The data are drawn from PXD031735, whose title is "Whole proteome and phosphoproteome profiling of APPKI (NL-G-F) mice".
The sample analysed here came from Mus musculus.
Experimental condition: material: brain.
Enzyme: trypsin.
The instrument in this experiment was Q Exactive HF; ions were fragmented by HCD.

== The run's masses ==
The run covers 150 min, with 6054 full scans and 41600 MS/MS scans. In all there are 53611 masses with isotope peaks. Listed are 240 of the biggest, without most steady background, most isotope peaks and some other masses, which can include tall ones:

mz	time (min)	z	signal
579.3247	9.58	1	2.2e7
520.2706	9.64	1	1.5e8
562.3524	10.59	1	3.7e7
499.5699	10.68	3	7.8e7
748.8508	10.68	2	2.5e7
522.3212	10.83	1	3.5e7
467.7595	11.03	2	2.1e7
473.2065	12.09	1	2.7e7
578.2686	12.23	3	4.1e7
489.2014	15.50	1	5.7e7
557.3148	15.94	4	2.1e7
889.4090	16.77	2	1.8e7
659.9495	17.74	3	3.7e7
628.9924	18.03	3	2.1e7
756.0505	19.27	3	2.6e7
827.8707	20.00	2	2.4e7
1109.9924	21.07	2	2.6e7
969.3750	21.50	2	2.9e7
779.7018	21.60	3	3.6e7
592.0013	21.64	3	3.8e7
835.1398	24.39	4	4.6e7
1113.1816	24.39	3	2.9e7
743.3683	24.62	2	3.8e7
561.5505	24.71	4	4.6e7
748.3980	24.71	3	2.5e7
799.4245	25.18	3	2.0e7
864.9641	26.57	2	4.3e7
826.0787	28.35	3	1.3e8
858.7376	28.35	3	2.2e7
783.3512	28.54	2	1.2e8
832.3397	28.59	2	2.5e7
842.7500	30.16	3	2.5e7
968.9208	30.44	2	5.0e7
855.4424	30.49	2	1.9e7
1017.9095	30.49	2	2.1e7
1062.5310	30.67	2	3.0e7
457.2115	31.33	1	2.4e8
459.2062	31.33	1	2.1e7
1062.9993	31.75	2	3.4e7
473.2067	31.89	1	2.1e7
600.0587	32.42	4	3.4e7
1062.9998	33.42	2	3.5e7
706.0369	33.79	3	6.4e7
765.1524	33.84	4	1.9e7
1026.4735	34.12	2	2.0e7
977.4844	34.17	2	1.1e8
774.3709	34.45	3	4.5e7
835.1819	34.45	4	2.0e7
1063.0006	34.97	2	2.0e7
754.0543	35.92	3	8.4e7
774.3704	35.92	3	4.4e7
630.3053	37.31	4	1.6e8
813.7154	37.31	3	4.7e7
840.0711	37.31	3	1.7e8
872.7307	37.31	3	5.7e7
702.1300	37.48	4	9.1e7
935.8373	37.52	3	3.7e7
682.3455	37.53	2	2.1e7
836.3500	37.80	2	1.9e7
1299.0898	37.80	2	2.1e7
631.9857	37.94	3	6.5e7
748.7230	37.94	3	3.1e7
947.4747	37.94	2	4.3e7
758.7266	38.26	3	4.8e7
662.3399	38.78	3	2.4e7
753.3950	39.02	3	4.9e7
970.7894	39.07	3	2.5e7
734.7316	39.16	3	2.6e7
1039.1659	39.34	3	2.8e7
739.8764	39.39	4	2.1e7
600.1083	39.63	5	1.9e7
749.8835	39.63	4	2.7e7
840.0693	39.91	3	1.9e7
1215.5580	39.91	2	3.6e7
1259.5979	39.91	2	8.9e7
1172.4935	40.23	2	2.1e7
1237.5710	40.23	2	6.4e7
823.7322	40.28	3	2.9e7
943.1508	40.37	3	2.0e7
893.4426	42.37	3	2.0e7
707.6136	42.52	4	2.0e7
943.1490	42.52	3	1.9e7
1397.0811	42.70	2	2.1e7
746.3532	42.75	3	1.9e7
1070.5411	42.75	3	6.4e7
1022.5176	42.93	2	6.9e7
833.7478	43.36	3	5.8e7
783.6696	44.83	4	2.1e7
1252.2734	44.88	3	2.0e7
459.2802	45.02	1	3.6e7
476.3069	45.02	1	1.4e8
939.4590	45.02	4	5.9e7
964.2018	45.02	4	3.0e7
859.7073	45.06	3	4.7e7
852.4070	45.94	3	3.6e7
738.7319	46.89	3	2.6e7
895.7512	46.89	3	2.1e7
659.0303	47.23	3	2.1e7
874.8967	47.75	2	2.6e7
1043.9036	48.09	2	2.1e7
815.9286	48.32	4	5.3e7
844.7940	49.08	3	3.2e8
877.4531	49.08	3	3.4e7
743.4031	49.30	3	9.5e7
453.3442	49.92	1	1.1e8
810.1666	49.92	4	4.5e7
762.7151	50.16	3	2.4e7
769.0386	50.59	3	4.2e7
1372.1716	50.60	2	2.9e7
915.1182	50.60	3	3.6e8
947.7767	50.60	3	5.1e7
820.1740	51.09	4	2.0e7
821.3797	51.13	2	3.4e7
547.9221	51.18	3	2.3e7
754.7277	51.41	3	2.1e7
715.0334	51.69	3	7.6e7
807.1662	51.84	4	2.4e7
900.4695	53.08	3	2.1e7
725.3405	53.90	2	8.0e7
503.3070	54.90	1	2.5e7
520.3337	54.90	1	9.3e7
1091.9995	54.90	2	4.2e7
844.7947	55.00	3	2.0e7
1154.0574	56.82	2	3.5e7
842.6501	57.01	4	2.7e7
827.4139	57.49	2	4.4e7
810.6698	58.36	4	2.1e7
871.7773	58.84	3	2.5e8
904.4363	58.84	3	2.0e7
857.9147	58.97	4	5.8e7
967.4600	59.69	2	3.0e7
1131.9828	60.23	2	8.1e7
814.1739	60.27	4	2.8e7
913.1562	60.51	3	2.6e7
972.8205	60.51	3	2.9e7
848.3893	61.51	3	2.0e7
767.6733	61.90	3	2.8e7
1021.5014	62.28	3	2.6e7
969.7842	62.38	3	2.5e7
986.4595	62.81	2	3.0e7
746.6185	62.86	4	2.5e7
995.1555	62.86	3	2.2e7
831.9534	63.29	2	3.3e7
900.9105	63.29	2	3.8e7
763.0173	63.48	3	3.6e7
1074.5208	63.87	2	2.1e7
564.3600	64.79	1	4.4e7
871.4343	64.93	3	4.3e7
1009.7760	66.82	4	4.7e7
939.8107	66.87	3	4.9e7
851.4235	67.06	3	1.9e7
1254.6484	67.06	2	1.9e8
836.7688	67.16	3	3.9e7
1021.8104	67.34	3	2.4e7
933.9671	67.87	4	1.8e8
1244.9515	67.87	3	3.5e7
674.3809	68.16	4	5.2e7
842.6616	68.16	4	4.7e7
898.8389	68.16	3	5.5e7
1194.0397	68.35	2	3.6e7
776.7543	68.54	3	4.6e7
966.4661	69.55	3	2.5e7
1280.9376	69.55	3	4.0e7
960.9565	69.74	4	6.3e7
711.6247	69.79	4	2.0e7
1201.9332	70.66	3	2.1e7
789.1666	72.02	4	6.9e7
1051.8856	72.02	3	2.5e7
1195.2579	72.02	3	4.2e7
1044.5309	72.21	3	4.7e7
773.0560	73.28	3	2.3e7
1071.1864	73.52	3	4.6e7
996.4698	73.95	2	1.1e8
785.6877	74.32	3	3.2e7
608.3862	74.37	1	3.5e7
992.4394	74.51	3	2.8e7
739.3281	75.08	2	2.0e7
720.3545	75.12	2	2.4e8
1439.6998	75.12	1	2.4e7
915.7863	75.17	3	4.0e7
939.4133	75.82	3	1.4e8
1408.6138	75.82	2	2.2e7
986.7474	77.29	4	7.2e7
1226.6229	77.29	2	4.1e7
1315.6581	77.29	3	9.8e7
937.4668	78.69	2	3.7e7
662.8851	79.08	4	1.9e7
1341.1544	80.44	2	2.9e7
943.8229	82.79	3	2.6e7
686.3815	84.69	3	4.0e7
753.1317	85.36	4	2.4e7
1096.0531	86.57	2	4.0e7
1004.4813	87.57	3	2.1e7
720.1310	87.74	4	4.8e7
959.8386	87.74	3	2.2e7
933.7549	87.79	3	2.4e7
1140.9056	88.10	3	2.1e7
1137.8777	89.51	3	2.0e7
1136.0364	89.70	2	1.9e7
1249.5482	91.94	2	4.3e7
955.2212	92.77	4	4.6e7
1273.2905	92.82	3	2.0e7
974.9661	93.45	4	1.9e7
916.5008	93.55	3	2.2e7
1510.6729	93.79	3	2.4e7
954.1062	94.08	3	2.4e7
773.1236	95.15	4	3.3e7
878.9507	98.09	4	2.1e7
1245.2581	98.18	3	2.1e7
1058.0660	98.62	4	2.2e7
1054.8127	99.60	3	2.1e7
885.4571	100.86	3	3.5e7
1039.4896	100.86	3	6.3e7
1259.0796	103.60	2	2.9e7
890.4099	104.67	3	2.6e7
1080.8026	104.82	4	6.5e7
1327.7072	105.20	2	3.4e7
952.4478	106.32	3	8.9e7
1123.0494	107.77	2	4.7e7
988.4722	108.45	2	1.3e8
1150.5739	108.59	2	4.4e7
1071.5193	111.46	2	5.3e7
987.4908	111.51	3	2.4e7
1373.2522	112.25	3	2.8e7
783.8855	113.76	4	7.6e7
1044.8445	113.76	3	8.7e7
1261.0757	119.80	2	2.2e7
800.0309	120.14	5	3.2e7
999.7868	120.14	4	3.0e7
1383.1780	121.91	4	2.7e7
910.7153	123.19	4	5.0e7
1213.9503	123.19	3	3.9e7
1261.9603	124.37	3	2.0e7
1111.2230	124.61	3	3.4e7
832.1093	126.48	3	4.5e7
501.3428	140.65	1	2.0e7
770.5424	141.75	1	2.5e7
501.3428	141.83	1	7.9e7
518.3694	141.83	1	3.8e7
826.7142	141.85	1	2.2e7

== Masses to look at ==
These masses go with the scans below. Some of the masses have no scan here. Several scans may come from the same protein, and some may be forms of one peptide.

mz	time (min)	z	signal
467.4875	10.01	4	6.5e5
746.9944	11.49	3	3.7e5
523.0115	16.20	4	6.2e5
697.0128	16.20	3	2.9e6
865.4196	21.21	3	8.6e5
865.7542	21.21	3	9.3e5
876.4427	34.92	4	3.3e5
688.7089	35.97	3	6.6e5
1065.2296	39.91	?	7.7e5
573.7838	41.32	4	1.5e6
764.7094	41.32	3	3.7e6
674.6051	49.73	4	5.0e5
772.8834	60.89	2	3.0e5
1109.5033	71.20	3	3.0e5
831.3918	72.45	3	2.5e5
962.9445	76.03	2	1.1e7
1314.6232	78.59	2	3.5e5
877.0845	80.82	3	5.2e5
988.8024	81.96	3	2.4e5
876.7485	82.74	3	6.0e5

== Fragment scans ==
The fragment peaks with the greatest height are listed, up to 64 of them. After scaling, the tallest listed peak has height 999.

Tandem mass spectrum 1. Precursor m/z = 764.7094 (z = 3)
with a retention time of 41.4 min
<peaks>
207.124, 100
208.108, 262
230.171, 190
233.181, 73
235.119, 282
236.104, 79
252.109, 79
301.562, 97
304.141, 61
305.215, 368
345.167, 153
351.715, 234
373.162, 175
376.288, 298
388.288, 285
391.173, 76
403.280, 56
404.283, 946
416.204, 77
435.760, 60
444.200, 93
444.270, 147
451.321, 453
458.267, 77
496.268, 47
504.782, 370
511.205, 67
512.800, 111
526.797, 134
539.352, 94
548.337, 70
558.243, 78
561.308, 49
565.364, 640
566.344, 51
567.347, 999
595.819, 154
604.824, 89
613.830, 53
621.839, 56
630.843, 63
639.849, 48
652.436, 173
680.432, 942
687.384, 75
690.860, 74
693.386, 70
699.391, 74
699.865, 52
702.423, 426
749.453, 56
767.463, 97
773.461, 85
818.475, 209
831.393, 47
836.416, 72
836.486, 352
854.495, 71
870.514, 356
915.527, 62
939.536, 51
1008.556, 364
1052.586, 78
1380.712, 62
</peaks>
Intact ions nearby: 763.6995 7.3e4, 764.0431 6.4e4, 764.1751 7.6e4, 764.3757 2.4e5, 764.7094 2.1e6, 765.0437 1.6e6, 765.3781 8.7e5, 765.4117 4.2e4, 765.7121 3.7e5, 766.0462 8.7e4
Leading candidate: [TMTpro]-VYISS[Phospho]PHSS[Phospho]PAHNK[TMTpro]
Reliability: 70%
Next best: [TMTpro]-VYISSPHS[Phospho]S[Phospho]PAHNK[TMTpro] 25%; [TMTpro]-VYISS[Phospho]PHS[Phospho]SPAHNK[TMTpro] 5%
The doubt is over which residue is modified.
Protein: WD repeat-containing protein 11 (Wdr11, Q8K1X1)
Peak annotations under the best match:
207.124: int. PH-CO
235.119: int. PH
252.109: int. HN
305.215: tag ion
351.715: y3++
376.288: a1
404.283: b1
435.760: y5++
451.321: y1
539.352: a2
548.337: y2-NH3
565.364: y2
567.347: b2
630.843: y9-H3PO4++
652.436: a3
680.432: b3
702.423: y3
749.453: b4-H2O
767.463: b4
773.461: y4
836.486: b5-H3PO4
870.514: y5
939.536: y6-H3PO4

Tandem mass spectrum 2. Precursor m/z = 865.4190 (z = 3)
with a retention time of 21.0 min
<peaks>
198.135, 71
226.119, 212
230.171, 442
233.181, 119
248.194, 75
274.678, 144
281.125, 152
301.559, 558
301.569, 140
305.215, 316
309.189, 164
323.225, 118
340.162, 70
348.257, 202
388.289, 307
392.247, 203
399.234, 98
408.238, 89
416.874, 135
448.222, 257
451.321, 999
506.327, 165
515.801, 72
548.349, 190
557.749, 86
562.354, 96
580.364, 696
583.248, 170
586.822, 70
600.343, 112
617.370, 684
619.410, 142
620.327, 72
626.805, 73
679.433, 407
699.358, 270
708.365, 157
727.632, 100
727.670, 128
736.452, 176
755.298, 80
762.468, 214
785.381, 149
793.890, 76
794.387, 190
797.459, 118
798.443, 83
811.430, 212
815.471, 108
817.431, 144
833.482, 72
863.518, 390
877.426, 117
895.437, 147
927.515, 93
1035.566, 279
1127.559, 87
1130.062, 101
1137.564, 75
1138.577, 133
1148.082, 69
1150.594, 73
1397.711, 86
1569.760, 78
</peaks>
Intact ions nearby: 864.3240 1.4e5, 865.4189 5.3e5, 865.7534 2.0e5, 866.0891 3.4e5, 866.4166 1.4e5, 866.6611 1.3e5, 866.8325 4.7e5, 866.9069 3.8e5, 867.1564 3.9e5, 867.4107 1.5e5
Leading candidate: [TMTpro]-SRS[Phospho]PTPQNQDGDTM[Oxidation]VEK[TMTpro]
Reliability: 99%
Protein: Protein Aster-B (Gramd1b, Q80TI0)
Peak annotations:
226.119: int. PQ
274.678: b2++
305.215: tag ion
309.189: b3-H3PO4++
340.162: int. PQN
392.247: b1
408.238: b5-H3PO4++
448.222: b5-H2O++
451.321: y1
548.349: b2
562.354: y2-H2O
580.364: y2
583.248: int. PQNQD
617.370: b3-H3PO4
626.805: b8++
679.433: y3
699.358: b10-H3PO4++
762.468: y4-CH4SO
785.381: b12-H3PO4++
794.387: b4-H2O
815.471: b5-H3PO4
863.518: y5-CH4SO
895.437: b5-H2O
927.515: y5
1035.566: y7-CH4SO
1150.594: y8-CH4SO
1397.711: b10-H3PO4
1569.760: b12-H3PO4

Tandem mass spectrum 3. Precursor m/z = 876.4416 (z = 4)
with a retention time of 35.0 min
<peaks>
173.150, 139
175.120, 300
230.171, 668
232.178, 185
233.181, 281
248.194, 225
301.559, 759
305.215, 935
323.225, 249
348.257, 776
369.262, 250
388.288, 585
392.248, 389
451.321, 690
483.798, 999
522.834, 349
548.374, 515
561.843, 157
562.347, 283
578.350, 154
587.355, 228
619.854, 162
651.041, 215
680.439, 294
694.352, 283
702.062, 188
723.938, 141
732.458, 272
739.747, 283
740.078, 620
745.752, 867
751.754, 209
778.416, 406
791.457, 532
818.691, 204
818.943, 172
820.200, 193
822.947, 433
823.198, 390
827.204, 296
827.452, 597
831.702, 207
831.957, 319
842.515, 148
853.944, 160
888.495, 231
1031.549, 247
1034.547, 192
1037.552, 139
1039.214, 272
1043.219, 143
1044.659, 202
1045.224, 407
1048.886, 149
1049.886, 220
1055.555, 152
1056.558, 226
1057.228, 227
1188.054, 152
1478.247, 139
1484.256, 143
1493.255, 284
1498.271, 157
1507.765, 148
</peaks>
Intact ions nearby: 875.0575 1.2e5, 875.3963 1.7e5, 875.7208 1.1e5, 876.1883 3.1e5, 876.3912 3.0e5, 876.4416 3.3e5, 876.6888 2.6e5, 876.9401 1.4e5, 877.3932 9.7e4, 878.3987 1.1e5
Leading candidate: [TMTpro]-SGSNK[TMTpro]SS[Phospho]YEGHPLS[Phospho]EERRPSPK[TMTpro] at M+1
Reliability: 40%
Next best: [TMTpro]-SGS[Phospho]NK[TMTpro]SSYEGHPLS[Phospho]EERRPSPK[TMTpro] at M+1 20%; [TMTpro]-SGSNK[TMTpro]S[Phospho]SYEGHPLS[Phospho]EERRPSPK[TMTpro] at M+1 10%; [TMTpro]-SGSNK[TMTpro]SS[Phospho]YEGHPLSEERRPS[Phospho]PK[TMTpro] at M+1 10%; another sequence or form 20%
The doubt is over which residue is modified.
Protein: Secretogranin-1 (Chgb, P16014), if the peptide is right
Peak annotations under the best match:
305.215: tag ion
392.248: b1
451.321: y1
522.834: y6++
548.374: y2
578.350: y7-H2O++
587.355: y7++
619.854: b7-H3PO4++
732.458: y4
791.457: y11-H3PO4++
888.495: y13-H3PO4++
1034.547: y15-H3PO4++
1044.659: y6
1478.247: y20-H3PO4++

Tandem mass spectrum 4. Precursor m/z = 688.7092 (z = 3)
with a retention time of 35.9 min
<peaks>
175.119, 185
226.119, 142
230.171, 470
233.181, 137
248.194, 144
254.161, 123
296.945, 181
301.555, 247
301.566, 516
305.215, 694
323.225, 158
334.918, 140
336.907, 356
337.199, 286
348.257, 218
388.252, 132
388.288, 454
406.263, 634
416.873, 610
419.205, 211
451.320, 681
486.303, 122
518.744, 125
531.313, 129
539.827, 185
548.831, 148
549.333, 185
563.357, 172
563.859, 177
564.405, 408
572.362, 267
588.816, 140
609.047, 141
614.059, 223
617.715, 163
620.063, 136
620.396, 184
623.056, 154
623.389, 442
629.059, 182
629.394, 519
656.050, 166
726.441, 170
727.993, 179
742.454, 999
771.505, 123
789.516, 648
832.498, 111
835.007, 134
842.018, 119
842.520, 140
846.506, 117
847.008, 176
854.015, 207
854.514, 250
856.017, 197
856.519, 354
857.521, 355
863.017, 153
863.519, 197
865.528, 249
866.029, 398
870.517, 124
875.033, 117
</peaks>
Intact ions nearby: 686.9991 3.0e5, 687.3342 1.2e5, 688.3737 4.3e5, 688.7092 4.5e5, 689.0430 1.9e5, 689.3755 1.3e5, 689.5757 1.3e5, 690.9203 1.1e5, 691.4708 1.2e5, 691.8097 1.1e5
Leading candidate: [TMTpro]-TPRT[Phospho]PRT[Phospho]PQLK[TMTpro] at M+1
Reliability: 75%
Next best: [TMTpro]-T[Phospho]PRTPRT[Phospho]PQLK[TMTpro] at M+1 5%; another sequence or form 20%
The doubt is over which residue is modified.
Protein: La-related protein 1 (Larp1, Q6ZQ58), if the peptide is right
Peak annotations under the best match:
305.215: tag ion
406.263: b1
451.320: y1
563.357: y7-H3PO4++
563.859: y7-H3PO4++ isotope
564.405: y2
588.816: b7-H3PO4++
742.454: b4-H3PO4
771.505: y4-H2O
789.516: y4

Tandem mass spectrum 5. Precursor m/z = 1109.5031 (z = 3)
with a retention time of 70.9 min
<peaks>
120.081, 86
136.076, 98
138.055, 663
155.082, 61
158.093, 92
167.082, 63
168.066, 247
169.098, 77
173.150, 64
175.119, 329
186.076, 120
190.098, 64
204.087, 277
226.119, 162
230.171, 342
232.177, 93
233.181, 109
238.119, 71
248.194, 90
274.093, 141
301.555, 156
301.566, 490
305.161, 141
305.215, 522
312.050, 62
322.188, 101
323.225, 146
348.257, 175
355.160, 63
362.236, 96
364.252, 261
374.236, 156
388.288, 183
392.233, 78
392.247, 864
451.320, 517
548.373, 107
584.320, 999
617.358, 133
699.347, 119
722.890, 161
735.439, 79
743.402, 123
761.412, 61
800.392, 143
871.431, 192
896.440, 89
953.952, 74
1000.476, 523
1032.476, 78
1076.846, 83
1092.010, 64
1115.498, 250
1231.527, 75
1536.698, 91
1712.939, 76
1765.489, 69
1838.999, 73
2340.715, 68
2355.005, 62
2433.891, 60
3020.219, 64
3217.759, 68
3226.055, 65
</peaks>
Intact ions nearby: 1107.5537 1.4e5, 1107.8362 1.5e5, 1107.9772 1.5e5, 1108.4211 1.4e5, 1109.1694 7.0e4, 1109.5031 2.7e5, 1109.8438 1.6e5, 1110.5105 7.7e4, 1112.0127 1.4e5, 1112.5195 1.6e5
Leading candidate: [TMTpro]-SPQGSS[Phospho]ESTSSDK[TMTpro]EDDEATDYVFR at M+1
Reliability: 60%
Next best: [TMTpro]-SPQGSSES[Phospho]TSSDK[TMTpro]EDDEATDYVFR at M+1 20%; [TMTpro]-SPQGSSEST[Phospho]SSDK[TMTpro]EDDEATDYVFR at M+1 5%; [TMTpro]-SPQGSSESTSS[Phospho]DK[TMTpro]EDDEATDYVFR at M+1 5%
The doubt is over which residue is modified.
Protein: Small G protein signaling modulator 1 (Sgsm1, Q8BPQ7)
Peak annotations under the best match:
120.081: Imm-F
136.076: Imm-Y
158.093: y1-NH3
175.119: y1
226.119: int. PQ
305.161: y2-NH3
305.215: tag ion
322.188: y2
364.252: a1
392.247: b1
584.320: y4
617.358: b3
699.347: y5
743.402: b5-H2O
761.412: b5
800.392: y6
871.431: y7
896.440: y12++
953.952: y13++
1000.476: y8
1032.476: y15-NH3++
1115.498: y9

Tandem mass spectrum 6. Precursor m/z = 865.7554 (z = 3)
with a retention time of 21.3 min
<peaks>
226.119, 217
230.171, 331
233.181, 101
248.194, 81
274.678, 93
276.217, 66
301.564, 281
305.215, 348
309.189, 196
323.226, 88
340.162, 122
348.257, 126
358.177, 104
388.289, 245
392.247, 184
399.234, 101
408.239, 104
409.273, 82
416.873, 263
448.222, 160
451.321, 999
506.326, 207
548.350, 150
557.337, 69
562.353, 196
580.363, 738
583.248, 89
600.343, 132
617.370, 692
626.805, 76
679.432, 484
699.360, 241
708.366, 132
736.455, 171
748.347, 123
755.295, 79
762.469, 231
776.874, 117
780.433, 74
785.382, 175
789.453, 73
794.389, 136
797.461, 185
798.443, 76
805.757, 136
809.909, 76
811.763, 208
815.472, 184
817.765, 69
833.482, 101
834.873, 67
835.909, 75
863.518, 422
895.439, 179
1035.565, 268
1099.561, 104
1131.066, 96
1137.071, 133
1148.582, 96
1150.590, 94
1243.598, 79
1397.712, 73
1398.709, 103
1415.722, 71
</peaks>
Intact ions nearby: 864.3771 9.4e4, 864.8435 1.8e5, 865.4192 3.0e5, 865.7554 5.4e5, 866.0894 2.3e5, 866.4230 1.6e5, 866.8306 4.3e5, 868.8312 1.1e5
Leading candidate: [TMTpro]-SRS[Phospho]PTPQNQDGDTM[Oxidation]VEK[TMTpro] at M+1
Reliability: 95%
Protein: Protein Aster-B (Gramd1b, Q80TI0)
Peak annotations:
226.119: int. PQ
274.678: b2++
305.215: tag ion
309.189: b3-H3PO4++
340.162: int. PQN
358.177: b3++
392.247: b1
408.239: b5-H3PO4++
448.222: b5-H2O++
451.321: y1
548.350: b2
562.353: y2-H2O
580.363: y2
583.248: int. PQNQD
617.370: b3-H3PO4
626.805: b8++
679.432: y3
699.360: b10-H3PO4++
748.347: b10++
762.469: y4-CH4SO
785.382: b12-H3PO4++
794.389: b4-H2O
815.472: b5-H3PO4
835.909: b13-H3PO4++
863.518: y5-CH4SO
895.439: b5-H2O
1035.565: y7-CH4SO
1099.561: y7
1150.590: y8-CH4SO
1397.712: b10-H3PO4
1398.709: b10-H3PO4 isotope

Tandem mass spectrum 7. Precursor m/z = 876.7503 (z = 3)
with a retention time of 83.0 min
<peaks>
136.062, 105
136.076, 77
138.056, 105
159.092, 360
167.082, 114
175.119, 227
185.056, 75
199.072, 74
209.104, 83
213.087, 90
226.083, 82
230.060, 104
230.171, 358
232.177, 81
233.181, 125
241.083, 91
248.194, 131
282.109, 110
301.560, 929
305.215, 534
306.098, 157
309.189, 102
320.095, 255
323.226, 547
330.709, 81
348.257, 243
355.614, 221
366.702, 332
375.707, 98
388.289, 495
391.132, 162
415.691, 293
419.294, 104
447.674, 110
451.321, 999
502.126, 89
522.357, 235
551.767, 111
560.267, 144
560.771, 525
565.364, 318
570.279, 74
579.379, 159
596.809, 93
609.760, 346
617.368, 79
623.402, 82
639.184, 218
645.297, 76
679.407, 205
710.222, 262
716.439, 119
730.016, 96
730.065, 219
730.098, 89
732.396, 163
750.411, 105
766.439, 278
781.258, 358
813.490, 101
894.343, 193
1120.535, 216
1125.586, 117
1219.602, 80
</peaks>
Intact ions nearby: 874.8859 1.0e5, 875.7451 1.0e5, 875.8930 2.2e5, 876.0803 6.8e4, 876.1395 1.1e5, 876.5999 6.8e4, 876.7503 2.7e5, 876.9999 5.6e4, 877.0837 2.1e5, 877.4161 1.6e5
Leading candidate: [TMTpro]-RSS[Phospho]DSWDVWGSGSASNNK[TMTpro]
Reliability: 55%
Next best: [TMTpro]-RS[Phospho]SDSWDVWGSGSASNNK[TMTpro] 45%
The doubt is over which residue is modified.
Protein: ADP-ribosylation factor GTPase-activating protein 1 (Arfgap1, Q9EPJ9)
Peak annotations under the best match:
159.092: Imm-W
305.215: tag ion
309.189: b3-H3PO4++
366.702: b4-H3PO4++
415.691: b4++
451.321: y1
560.771: b7-H3PO4++
565.364: y2
609.760: b7++
617.368: b3-H3PO4
679.407: y3
732.396: b4-H3PO4
766.439: y4
1120.535: b7-H3PO4
1125.586: y9
1219.602: b8-H3PO4

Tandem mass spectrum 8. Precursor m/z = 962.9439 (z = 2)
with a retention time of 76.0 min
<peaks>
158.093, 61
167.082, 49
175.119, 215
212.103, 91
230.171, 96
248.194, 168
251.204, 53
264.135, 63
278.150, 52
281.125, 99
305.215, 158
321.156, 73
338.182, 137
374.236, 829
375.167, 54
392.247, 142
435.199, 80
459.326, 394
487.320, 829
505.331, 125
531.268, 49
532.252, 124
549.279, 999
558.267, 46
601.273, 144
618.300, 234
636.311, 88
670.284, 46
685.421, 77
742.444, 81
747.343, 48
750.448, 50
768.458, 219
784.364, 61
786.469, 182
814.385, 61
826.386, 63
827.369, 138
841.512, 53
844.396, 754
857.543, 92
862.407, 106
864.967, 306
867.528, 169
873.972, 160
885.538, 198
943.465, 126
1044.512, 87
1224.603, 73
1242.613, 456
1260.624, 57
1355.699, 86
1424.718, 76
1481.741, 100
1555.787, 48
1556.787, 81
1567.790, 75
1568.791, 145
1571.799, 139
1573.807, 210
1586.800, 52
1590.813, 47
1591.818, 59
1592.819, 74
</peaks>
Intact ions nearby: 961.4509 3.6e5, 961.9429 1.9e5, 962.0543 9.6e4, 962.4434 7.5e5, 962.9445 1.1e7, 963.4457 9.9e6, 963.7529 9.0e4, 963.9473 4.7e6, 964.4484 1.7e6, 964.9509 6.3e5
Leading candidate: [TMTpro]-S[Phospho]LPTTVPES[Phospho]PNYR
Reliability: 85%
Next best: [TMTpro]-SLPT[Phospho]TVPES[Phospho]PNYR 15%
The doubt is over which residue is modified.
Protein: La-related protein 1 (Larp1, Q6ZQ58)
Peak annotations under the best match:
158.093: y1-NH3
175.119: y1
212.103: int. PN
305.215: tag ion
321.156: y2-NH3
338.182: y2
375.167: int. PNY
435.199: y3-NH3
487.320: b2-H3PO4
531.268: y4-H2O
532.252: y4-NH3
549.279: y4
618.300: y5-H3PO4
685.421: b4-H3PO4
747.343: y6-H3PO4
786.469: b5-H3PO4
844.396: y7-H3PO4
885.538: b6-H3PO4
943.465: y8-H3PO4
1044.512: y9-H3PO4
1242.613: y11-H3PO4
1355.699: y12-H3PO4

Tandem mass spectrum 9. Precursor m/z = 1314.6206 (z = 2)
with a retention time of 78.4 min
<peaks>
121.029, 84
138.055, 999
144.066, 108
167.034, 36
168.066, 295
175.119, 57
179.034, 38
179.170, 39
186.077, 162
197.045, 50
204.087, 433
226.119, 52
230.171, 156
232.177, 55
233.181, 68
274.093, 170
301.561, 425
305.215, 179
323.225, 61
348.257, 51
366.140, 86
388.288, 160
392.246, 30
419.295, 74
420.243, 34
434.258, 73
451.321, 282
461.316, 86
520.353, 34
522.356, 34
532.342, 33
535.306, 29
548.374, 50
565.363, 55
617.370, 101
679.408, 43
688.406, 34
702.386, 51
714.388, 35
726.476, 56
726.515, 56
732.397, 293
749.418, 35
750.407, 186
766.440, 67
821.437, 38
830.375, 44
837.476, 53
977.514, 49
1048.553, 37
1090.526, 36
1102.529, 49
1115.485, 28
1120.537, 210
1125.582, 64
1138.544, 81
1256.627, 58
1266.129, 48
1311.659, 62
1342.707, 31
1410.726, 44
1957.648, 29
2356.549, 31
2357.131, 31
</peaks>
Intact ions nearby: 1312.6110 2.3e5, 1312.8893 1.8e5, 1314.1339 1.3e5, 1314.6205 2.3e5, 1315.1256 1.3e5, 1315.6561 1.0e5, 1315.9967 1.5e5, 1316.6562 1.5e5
Leading candidate: [TMTpro]-RSS[Phospho]DSWDVWGSGSASNNK[TMTpro]
Reliability: 40%
Next best: [TMTpro]-RS[Phospho]SDSWDVWGSGSASNNK[TMTpro] 30%; [TMTpro]-RSSDS[Phospho]WDVWGSGSASNNK[TMTpro] 30%
The doubt is over which residue is modified.
Protein: ADP-ribosylation factor GTPase-activating protein 1 (Arfgap1, Q9EPJ9)
Peak annotations under the best match:
305.215: tag ion
451.321: y1
461.316: b1
520.353: a2
565.363: y2
617.370: b3-H3PO4
679.408: y3
732.397: b4-H3PO4
749.418: y4-NH3
766.440: y4
830.375: b4
837.476: y5
1120.537: b7-H3PO4
1125.582: y9
1311.659: y10
1410.726: y11

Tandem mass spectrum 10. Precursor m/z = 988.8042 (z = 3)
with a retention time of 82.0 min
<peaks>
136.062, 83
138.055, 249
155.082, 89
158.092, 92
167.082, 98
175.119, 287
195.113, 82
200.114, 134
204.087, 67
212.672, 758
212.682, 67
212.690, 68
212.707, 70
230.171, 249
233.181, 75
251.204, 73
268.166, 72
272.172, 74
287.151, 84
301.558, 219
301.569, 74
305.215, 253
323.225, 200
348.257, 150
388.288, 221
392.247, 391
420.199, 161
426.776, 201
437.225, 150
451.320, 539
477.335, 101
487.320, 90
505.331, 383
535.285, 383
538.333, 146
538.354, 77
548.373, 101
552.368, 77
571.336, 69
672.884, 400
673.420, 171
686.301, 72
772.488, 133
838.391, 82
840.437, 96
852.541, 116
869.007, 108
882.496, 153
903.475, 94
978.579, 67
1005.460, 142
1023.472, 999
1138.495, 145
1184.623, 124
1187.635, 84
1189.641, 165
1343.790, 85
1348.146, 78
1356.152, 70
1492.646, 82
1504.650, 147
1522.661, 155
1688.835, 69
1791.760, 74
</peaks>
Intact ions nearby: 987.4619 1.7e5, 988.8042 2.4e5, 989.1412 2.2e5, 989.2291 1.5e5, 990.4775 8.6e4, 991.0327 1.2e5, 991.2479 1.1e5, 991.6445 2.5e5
Leading candidate: [TMTpro]-SLPAVFRPGDSS[Phospho]VEDGQSSEATTSR
Reliability: 50%
Next best: [TMTpro]-SLPAVFRPGDS[Phospho]SVEDGQSSEATTSR 40%
The doubt is over which residue is modified.
Protein: Small G protein signaling modulator 1 (Sgsm1, Q8BPQ7)
Peak annotations under the best match:
155.082: int. PG
158.092: y1-NH3
175.119: y1
268.166: int. PAV
305.215: tag ion
392.247: b1
477.335: a2
487.320: b2-H2O
505.331: b2
535.285: y5
538.333: b7++
571.336: int. PAVFR
672.884: b10++
673.420: b4
772.488: b5
838.391: y8
1005.460: y10-H2O
1023.472: y10
1138.495: y11
1522.661: y15-H3PO4
1791.760: y18-H3PO4

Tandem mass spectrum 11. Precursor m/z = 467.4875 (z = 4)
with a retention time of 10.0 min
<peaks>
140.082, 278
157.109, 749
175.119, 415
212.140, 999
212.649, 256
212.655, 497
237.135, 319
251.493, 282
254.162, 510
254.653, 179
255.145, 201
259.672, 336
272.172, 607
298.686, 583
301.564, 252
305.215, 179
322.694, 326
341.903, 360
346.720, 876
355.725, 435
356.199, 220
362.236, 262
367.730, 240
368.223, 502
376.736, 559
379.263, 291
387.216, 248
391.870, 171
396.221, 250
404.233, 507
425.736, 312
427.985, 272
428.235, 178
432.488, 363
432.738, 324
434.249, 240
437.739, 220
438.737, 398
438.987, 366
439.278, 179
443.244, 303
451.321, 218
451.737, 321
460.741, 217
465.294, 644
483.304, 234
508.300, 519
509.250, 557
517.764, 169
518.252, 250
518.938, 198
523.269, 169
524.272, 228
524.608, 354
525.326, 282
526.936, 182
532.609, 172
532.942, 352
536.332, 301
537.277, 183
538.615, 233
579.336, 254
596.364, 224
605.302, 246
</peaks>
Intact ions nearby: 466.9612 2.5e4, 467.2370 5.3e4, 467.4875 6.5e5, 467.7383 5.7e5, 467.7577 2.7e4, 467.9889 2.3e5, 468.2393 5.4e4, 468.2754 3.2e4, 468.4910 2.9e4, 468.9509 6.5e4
Leading candidate: [TMTpro]-GRGS[Phospho]EEDRAPRPR
Reliability: 99%
Protein: Secretogranin-1 (Chgb, P16014)
Peak annotations:
157.109: y1-H2O
175.119: y1
251.493: y6+++
254.162: y2-H2O
254.653: y4-NH3++
255.145: y2-NH3
259.672: b2++
272.172: y2
298.686: y5++
305.215: tag ion
322.694: b4-H3PO4++
362.236: b1
368.223: y6-NH3++
376.736: y6++
387.216: b5-H3PO4++
425.736: y7-NH3++
434.249: y7++
451.737: b6-H3PO4++
508.300: y4-NH3
509.250: b7-H3PO4++
525.326: y4
579.336: y5-NH3
596.364: y5

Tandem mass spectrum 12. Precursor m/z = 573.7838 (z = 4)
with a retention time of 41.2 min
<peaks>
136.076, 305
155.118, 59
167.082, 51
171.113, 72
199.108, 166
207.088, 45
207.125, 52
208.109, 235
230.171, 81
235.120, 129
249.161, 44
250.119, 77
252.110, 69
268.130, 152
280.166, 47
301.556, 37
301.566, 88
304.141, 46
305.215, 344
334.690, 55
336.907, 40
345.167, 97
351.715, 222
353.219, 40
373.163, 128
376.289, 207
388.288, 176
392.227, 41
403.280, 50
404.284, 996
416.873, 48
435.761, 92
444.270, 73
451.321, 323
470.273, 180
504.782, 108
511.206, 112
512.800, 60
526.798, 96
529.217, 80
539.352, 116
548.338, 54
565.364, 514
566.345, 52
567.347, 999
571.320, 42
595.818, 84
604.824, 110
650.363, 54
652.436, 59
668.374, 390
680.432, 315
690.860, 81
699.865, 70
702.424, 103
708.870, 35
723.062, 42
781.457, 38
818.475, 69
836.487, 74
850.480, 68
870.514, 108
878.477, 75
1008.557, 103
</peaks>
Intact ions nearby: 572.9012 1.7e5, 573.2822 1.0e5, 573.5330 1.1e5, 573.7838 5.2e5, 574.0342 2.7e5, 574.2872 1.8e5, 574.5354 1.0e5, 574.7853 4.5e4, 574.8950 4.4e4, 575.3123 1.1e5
Leading candidate: [TMTpro]-VYISS[Phospho]PHSS[Phospho]PAHNK[TMTpro]
Reliability: 60%
Next best: [TMTpro]-VYISSPHS[Phospho]S[Phospho]PAHNK[TMTpro] 20%; [TMTpro]-VYIS[Phospho]SPHSS[Phospho]PAHNK[TMTpro] 10%
The doubt is over which residue is modified.
Protein: WD repeat-containing protein 11 (Wdr11, Q8K1X1)
Peak annotations under the best match:
136.076: Imm-Y
207.125: int. PH-CO
235.120: int. PH
252.110: int. HN
305.215: tag ion
351.715: y3++
376.289: a1
404.284: b1
435.761: y5++
451.321: y1
470.273: y6-H3PO4++
539.352: a2
548.338: y2-NH3
565.364: y2
567.347: b2
652.436: a3
680.432: b3
702.424: y3
836.487: b5-H3PO4
870.514: y5

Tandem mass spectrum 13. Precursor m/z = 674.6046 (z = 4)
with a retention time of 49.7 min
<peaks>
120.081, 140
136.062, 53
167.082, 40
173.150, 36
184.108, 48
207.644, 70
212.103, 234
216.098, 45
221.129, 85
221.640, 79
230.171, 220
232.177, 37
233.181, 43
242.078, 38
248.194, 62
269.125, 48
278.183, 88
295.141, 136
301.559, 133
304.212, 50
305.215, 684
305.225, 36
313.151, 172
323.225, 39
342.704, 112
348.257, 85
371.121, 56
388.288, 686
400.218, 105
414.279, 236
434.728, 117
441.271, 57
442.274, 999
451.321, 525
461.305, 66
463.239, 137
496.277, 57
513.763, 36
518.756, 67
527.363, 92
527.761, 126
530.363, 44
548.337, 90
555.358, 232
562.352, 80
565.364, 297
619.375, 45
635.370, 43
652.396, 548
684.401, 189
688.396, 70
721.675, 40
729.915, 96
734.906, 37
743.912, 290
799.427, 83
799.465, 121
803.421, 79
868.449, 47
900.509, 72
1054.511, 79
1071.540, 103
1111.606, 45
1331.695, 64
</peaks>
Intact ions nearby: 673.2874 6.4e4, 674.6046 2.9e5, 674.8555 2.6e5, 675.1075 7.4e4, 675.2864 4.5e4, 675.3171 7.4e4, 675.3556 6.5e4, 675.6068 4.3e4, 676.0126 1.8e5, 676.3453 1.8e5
Leading candidate: [TMTpro]-HIEDS[Phospho]GEK[TMTpro]PNTFSNK[TMTpro]
Reliability: 99%
Protein: Secretogranin-1 (Chgb, P16014)
Peak annotations:
120.081: Imm-F
184.108: int. PN-CO
212.103: int. PN
216.098: int. NT
221.640: b1++
278.183: b2++
295.141: int. PNT-H2O
305.215: tag ion
313.151: int. PNT
342.704: b3++
400.218: b4++
414.279: a1
434.728: b5-H3PO4++
442.274: b1
451.321: y1
463.239: b6-H3PO4++
527.363: a2
527.761: b7-H3PO4++
530.363: int. K[TMTpro]P
548.337: y2-NH3
555.358: b2
562.352: int. EK[TMTpro]
565.364: y2
619.375: int. GEK[TMTpro]
635.370: y3-NH3
652.396: y3
684.401: b3
743.912: b8-H3PO4++
799.427: b4
799.465: y4
868.449: b5-H3PO4
900.509: y5
1054.511: b7-H3PO4
1111.606: y7

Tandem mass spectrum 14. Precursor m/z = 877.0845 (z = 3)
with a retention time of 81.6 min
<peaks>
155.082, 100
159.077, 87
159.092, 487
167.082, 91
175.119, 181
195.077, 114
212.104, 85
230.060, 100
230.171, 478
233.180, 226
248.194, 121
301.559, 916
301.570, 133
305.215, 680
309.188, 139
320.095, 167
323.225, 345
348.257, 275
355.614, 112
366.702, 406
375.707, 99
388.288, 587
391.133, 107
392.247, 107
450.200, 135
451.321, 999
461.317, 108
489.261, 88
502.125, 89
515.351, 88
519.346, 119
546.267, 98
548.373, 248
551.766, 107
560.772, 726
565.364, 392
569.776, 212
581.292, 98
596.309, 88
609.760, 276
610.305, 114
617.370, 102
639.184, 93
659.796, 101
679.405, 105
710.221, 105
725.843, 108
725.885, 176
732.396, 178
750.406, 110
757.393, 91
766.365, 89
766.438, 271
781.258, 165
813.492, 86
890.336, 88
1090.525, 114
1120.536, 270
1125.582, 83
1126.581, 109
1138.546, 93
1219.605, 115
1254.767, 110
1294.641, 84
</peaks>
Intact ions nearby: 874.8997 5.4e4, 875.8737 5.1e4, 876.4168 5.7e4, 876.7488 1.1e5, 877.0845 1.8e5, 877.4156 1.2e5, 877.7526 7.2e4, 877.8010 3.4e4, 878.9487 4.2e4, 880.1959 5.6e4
Leading candidate: [TMTpro]-RSS[Phospho]DSWDVWGSGSASNNK[TMTpro] at M+1
Reliability: 60%
Next best: [TMTpro]-RS[Phospho]SDSWDVWGSGSASNNK[TMTpro] at M+1 25%; [TMTpro]-RSSDS[Phospho]WDVWGSGSASNNK[TMTpro] at M+1 5%
The doubt is over which residue is modified.
Protein: ADP-ribosylation factor GTPase-activating protein 1 (Arfgap1, Q9EPJ9)
Peak annotations under the best match:
159.092: Imm-W
305.215: tag ion
309.188: b3-H3PO4++
366.702: b4-H3PO4++
450.200: b5-H2O++
451.321: y1
461.317: b1
560.772: b7-H3PO4++
565.364: y2
609.760: b7++
610.305: b8-H3PO4++
617.370: b3-H3PO4
679.405: y3
732.396: b4-H3PO4
766.438: y4
1120.536: b7-H3PO4
1125.582: y9
1126.581: y9 isotope
1219.605: b8-H3PO4
1294.641: y10-NH3

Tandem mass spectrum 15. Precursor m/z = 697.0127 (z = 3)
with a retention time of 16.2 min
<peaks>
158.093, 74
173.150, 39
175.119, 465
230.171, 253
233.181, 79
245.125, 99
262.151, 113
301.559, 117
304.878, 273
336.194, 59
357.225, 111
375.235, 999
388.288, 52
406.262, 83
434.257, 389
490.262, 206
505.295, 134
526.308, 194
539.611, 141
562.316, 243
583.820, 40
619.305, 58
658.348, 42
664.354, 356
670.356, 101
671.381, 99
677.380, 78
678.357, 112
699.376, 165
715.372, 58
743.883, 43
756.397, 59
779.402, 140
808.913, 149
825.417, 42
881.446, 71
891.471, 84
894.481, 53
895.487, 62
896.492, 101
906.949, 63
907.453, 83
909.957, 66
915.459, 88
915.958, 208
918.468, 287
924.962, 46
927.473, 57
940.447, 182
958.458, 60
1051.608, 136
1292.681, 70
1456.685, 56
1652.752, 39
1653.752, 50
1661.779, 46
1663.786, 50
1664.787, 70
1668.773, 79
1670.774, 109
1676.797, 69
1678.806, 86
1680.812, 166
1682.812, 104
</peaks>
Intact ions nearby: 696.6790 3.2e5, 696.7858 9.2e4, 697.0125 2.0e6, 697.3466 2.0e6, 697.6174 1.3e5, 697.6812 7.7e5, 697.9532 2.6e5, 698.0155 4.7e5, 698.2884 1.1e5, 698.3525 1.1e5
Leading candidate: [TMTpro]-EAGHGS[Phospho]DK[TMTpro]EDISR
Reliability: 99%
Protein: Plasma membrane calcium-transporting ATPase 4 (Atp2b4, Q6Q477)
Peak annotations:
158.093: y1-NH3
175.119: y1
245.125: y2-NH3
262.151: y2
357.225: y3-H2O
375.235: y3
406.262: a1
434.257: b1
490.262: y4
505.295: b2
526.308: y6++
562.316: b3
583.820: y7++
619.305: y5
664.354: p-H3PO4+++
671.381: a4
677.380: int. DK[TMTpro]E
699.376: b4
715.372: y10-H3PO4++
743.883: y11-H3PO4++
756.397: b5
779.402: y12-H3PO4++
808.913: b10-H3PO4++
825.417: b6-H3PO4
940.447: b7-H3PO4
1051.608: y6
1292.681: y9-H3PO4

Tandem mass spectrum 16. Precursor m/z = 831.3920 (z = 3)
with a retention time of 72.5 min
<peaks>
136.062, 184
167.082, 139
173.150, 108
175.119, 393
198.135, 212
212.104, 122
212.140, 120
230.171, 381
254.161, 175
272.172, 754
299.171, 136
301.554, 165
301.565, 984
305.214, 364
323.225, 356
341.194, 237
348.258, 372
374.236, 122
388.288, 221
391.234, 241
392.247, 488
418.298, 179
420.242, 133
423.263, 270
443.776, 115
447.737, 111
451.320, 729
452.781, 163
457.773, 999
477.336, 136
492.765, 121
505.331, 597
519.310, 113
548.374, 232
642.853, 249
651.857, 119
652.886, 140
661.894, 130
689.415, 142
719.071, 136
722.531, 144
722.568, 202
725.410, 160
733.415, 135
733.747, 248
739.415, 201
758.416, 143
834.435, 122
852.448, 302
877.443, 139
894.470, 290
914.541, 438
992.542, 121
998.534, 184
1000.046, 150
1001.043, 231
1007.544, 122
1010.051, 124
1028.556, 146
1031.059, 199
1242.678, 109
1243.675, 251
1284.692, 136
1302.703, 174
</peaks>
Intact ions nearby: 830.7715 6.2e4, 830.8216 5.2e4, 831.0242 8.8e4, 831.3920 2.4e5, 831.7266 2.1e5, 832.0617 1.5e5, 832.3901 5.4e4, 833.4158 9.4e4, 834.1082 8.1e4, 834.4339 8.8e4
Leading candidate: [TMTpro]-SLPSRS[Phospho]PPIT[Phospho]PNWRS[Phospho]PR
Reliability: 98%
Protein: Tyrosine-protein phosphatase non-receptor type 3 (Ptpn3, A2ALK8)
Peak annotations:
175.119: y1
254.161: y2-H2O
272.172: y2
305.214: tag ion
341.194: y3-H3PO4
392.247: b1
423.263: b5++
447.737: y7-H3PO4++
457.773: b6-H3PO4++
477.336: a2
505.331: b2
689.415: b4
894.470: y7-H3PO4
914.541: b6-H3PO4

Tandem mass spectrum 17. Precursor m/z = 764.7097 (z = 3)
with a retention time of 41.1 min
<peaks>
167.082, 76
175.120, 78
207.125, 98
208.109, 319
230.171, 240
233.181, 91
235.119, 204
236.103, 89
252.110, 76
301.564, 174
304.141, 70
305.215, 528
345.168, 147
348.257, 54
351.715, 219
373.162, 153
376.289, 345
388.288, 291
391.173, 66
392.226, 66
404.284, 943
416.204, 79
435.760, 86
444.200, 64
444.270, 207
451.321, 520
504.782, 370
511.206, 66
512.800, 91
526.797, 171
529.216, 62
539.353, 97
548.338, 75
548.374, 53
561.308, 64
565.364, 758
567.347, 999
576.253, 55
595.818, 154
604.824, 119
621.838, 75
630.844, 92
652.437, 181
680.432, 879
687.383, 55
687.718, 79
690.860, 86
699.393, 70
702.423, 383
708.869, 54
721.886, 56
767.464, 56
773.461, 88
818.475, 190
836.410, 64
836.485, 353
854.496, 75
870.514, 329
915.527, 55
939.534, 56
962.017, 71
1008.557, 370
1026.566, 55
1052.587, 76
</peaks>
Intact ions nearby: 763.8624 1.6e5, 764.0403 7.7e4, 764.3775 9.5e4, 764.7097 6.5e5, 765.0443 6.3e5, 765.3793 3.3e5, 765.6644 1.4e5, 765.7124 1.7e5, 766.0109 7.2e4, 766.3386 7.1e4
Leading candidate: [TMTpro]-VYISS[Phospho]PHSS[Phospho]PAHNK[TMTpro]
Reliability: 80%
Next best: [TMTpro]-VYISS[Phospho]PHS[Phospho]SPAHNK[TMTpro] 15%
The doubt is over which residue is modified.
Protein: WD repeat-containing protein 11 (Wdr11, Q8K1X1)
Peak annotations under the best match:
207.125: int. PH-CO
235.119: int. PH
252.110: int. HN
305.215: tag ion
351.715: y3++
376.289: a1
404.284: b1
435.760: y5++
451.321: y1
539.353: a2
548.338: y2-NH3
565.364: y2
567.347: b2
630.844: y9-H3PO4++
652.437: a3
680.432: b3
702.423: y3
767.464: b4
773.461: y4
836.485: b5-H3PO4
870.514: y5
939.534: y6-H3PO4
1026.566: y7-H3PO4

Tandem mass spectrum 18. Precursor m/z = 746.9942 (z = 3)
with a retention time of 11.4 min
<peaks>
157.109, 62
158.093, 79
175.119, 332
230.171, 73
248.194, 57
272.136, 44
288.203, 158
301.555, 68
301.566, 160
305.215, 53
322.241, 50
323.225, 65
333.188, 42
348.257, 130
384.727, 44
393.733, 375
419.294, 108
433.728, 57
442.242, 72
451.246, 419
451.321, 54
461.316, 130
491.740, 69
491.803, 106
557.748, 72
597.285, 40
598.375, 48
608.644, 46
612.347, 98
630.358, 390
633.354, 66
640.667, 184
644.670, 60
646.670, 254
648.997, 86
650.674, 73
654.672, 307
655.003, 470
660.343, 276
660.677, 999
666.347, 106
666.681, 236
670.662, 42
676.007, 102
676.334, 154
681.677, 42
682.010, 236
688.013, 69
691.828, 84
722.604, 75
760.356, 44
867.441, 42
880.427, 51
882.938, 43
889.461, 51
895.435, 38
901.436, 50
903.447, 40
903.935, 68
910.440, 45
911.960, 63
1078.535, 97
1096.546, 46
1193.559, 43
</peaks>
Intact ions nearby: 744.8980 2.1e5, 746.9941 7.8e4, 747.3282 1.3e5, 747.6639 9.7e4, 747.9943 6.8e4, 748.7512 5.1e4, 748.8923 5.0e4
Leading candidate: [TMTpro]-RHSS[Phospho]GS[Phospho]M[Oxidation]DDRPSISAR
Reliability: 30%
Next best: [TMTpro]-RHS[Phospho]SGS[Phospho]M[Oxidation]DDRPSISAR 30%; [TMTpro]-RHS[Phospho]S[Phospho]GSM[Oxidation]DDRPSISAR 25%
The doubt is over which residue is modified.
Protein: Small G protein signaling modulator 1 (Sgsm1, Q8BPQ7)
Peak annotations under the best match:
157.109: y1-H2O
158.093: y1-NH3
175.119: y1
305.215: tag ion
333.188: y3
384.727: y7-H2O++
393.733: y7++
442.242: y8-H2O++
451.246: y8++
461.316: b1
598.375: b2
612.347: y6-H2O
630.358: y6

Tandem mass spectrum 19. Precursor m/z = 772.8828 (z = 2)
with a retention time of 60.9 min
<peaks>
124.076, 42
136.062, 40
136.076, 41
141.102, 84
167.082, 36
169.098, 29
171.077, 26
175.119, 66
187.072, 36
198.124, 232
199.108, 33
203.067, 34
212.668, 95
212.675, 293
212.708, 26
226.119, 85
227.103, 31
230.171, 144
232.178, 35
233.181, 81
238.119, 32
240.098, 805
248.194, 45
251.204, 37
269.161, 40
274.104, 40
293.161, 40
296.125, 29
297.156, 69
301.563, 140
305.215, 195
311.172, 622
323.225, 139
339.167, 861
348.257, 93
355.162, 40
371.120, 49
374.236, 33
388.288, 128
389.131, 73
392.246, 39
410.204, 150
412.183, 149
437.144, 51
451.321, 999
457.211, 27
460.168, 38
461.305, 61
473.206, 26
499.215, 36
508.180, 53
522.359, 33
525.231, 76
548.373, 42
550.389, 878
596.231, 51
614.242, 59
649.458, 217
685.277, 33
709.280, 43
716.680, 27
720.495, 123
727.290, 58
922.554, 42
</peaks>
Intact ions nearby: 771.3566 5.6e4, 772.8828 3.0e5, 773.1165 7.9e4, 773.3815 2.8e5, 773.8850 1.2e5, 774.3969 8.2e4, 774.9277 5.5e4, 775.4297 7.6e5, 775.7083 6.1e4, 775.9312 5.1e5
Leading candidate: [Acetyl]-AGS[Phospho]VADSDAVVK[TMTpro]
Reliability: 99%
Protein: Galectin-related protein (Lgalsl, Q8VED9)
Peak annotations:
171.077: b2
187.072: int. AD
203.067: int. DS
240.098: b3-H3PO4
274.104: int. ADS
305.215: tag ion
339.167: b4-H3PO4
389.131: int. ADSD
410.204: b5-H3PO4
437.144: b4
451.321: y1
508.180: b5
525.231: b6-H3PO4
550.389: y2
649.458: y3
720.495: y4
727.290: b8-H3PO4
922.554: y6

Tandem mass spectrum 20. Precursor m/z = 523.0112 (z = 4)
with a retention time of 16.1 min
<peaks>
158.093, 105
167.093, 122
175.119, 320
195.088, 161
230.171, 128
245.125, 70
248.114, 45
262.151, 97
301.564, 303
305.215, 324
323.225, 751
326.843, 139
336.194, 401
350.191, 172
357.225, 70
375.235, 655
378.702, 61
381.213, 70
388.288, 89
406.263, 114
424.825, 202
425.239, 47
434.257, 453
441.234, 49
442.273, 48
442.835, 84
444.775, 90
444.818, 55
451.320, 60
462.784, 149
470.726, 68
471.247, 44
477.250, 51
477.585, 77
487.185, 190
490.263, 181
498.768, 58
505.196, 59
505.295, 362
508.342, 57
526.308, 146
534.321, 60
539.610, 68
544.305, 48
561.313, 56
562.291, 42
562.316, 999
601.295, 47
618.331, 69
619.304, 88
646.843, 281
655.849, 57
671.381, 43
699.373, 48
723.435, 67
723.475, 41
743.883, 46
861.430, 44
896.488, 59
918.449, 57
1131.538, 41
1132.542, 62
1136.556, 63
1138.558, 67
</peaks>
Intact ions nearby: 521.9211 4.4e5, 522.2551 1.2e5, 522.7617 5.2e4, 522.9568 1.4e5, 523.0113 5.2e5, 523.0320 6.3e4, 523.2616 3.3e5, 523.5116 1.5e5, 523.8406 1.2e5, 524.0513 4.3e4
The same neutral mass as scan 15, in a different charge state and at about the same time. Recurring here: that scan's b3, b4, y1, y2, y3, y4, y5 and y6++.
Leading candidate: [TMTpro]-EAGHGS[Phospho]DK[TMTpro]EDISR
Reliability: 99%
Protein: Plasma membrane calcium-transporting ATPase 4 (Atp2b4, Q6Q477)
Peak annotations:
158.093: y1-NH3
167.093: int. GH-CO
175.119: y1
195.088: int. GH
245.125: y2-NH3
262.151: y2
305.215: tag ion
350.191: b4++
357.225: y3-H2O
375.235: y3
378.702: b5++
406.263: a1
434.257: b1
470.726: b7-H3PO4++
490.263: y4
505.295: b2
526.308: y6++
534.321: a3
544.305: b3-H2O
562.316: b3
601.295: y5-H2O
618.331: y8-H3PO4++
619.304: y5
646.843: y9-H3PO4++
671.381: a4
699.373: b4
743.883: y11-H3PO4++

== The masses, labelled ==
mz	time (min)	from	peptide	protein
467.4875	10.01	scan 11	[TMTpro]-GRGS[Phospho]EEDRAPRPR	Chgb
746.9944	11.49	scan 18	[TMTpro]-RHSS[Phospho]GS[Phospho]M[Oxidation]DDRPSISAR (site uncertain)	Sgsm1
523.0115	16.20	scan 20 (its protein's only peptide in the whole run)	[TMTpro]-EAGHGS[Phospho]DK[TMTpro]EDISR	Atp2b4 (rests on one peptide)
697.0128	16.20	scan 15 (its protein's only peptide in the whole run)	[TMTpro]-EAGHGS[Phospho]DK[TMTpro]EDISR	Atp2b4 (rests on one peptide)
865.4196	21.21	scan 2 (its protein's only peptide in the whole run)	[TMTpro]-SRS[Phospho]PTPQNQDGDTM[Oxidation]VEK[TMTpro]	Gramd1b (rests on one peptide)
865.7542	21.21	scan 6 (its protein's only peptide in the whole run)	[TMTpro]-SRS[Phospho]PTPQNQDGDTM[Oxidation]VEK[TMTpro] at M+1	Gramd1b (rests on one peptide)
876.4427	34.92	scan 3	[TMTpro]-SGSNK[TMTpro]SS[Phospho]YEGHPLS[Phospho]EERRPSPK[TMTpro] at M+1 (only a guess)	Chgb, if the peptide is right
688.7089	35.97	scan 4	[TMTpro]-TPRT[Phospho]PRT[Phospho]PQLK[TMTpro] at M+1 (uncertain)	Larp1, if the peptide is right
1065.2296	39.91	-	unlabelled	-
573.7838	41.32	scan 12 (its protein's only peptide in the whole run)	[TMTpro]-VYISS[Phospho]PHSS[Phospho]PAHNK[TMTpro] (site uncertain)	Wdr11 (rests on one peptide)
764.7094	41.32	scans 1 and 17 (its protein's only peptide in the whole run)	[TMTpro]-VYISS[Phospho]PHSS[Phospho]PAHNK[TMTpro] (site uncertain)	Wdr11 (rests on one peptide)
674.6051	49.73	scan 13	[TMTpro]-HIEDS[Phospho]GEK[TMTpro]PNTFSNK[TMTpro]	Chgb
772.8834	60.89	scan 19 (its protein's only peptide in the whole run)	[Acetyl]-AGS[Phospho]VADSDAVVK[TMTpro]	Lgalsl (rests on one peptide)
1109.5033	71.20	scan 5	[TMTpro]-SPQGSS[Phospho]ESTSSDK[TMTpro]EDDEATDYVFR at M+1 (site uncertain)	Sgsm1
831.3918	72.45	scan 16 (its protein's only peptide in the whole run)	[TMTpro]-SLPSRS[Phospho]PPIT[Phospho]PNWRS[Phospho]PR	Ptpn3 (rests on one peptide)
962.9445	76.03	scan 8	[TMTpro]-S[Phospho]LPTTVPES[Phospho]PNYR (site uncertain)	Larp1
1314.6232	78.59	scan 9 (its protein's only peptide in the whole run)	[TMTpro]-RSS[Phospho]DSWDVWGSGSASNNK[TMTpro] (site uncertain)	Arfgap1 (rests on one peptide)
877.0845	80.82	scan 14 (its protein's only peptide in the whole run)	[TMTpro]-RSS[Phospho]DSWDVWGSGSASNNK[TMTpro] at M+1 (site uncertain)	Arfgap1 (rests on one peptide)
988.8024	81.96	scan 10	[TMTpro]-SLPAVFRPGDSS[Phospho]VEDGQSSEATTSR (site uncertain)	Sgsm1
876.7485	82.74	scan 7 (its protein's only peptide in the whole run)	[TMTpro]-RSS[Phospho]DSWDVWGSGSASNNK[TMTpro] (site uncertain)	Arfgap1 (rests on one peptide)

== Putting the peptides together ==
- Scans 5, 10 and 18: 3 peptides of Small G protein signaling modulator 1 (Sgsm1, Q8BPQ7). These scans cover residues 227-242, 397-420 and 744-768 of its 1093 residues.
- Scans 11 and 13: 2 peptides of Secretogranin-1 (Chgb, P16014). These scans cover residues 186-200 and 362-374 of its 677 residues. Scan 3 may belong here too.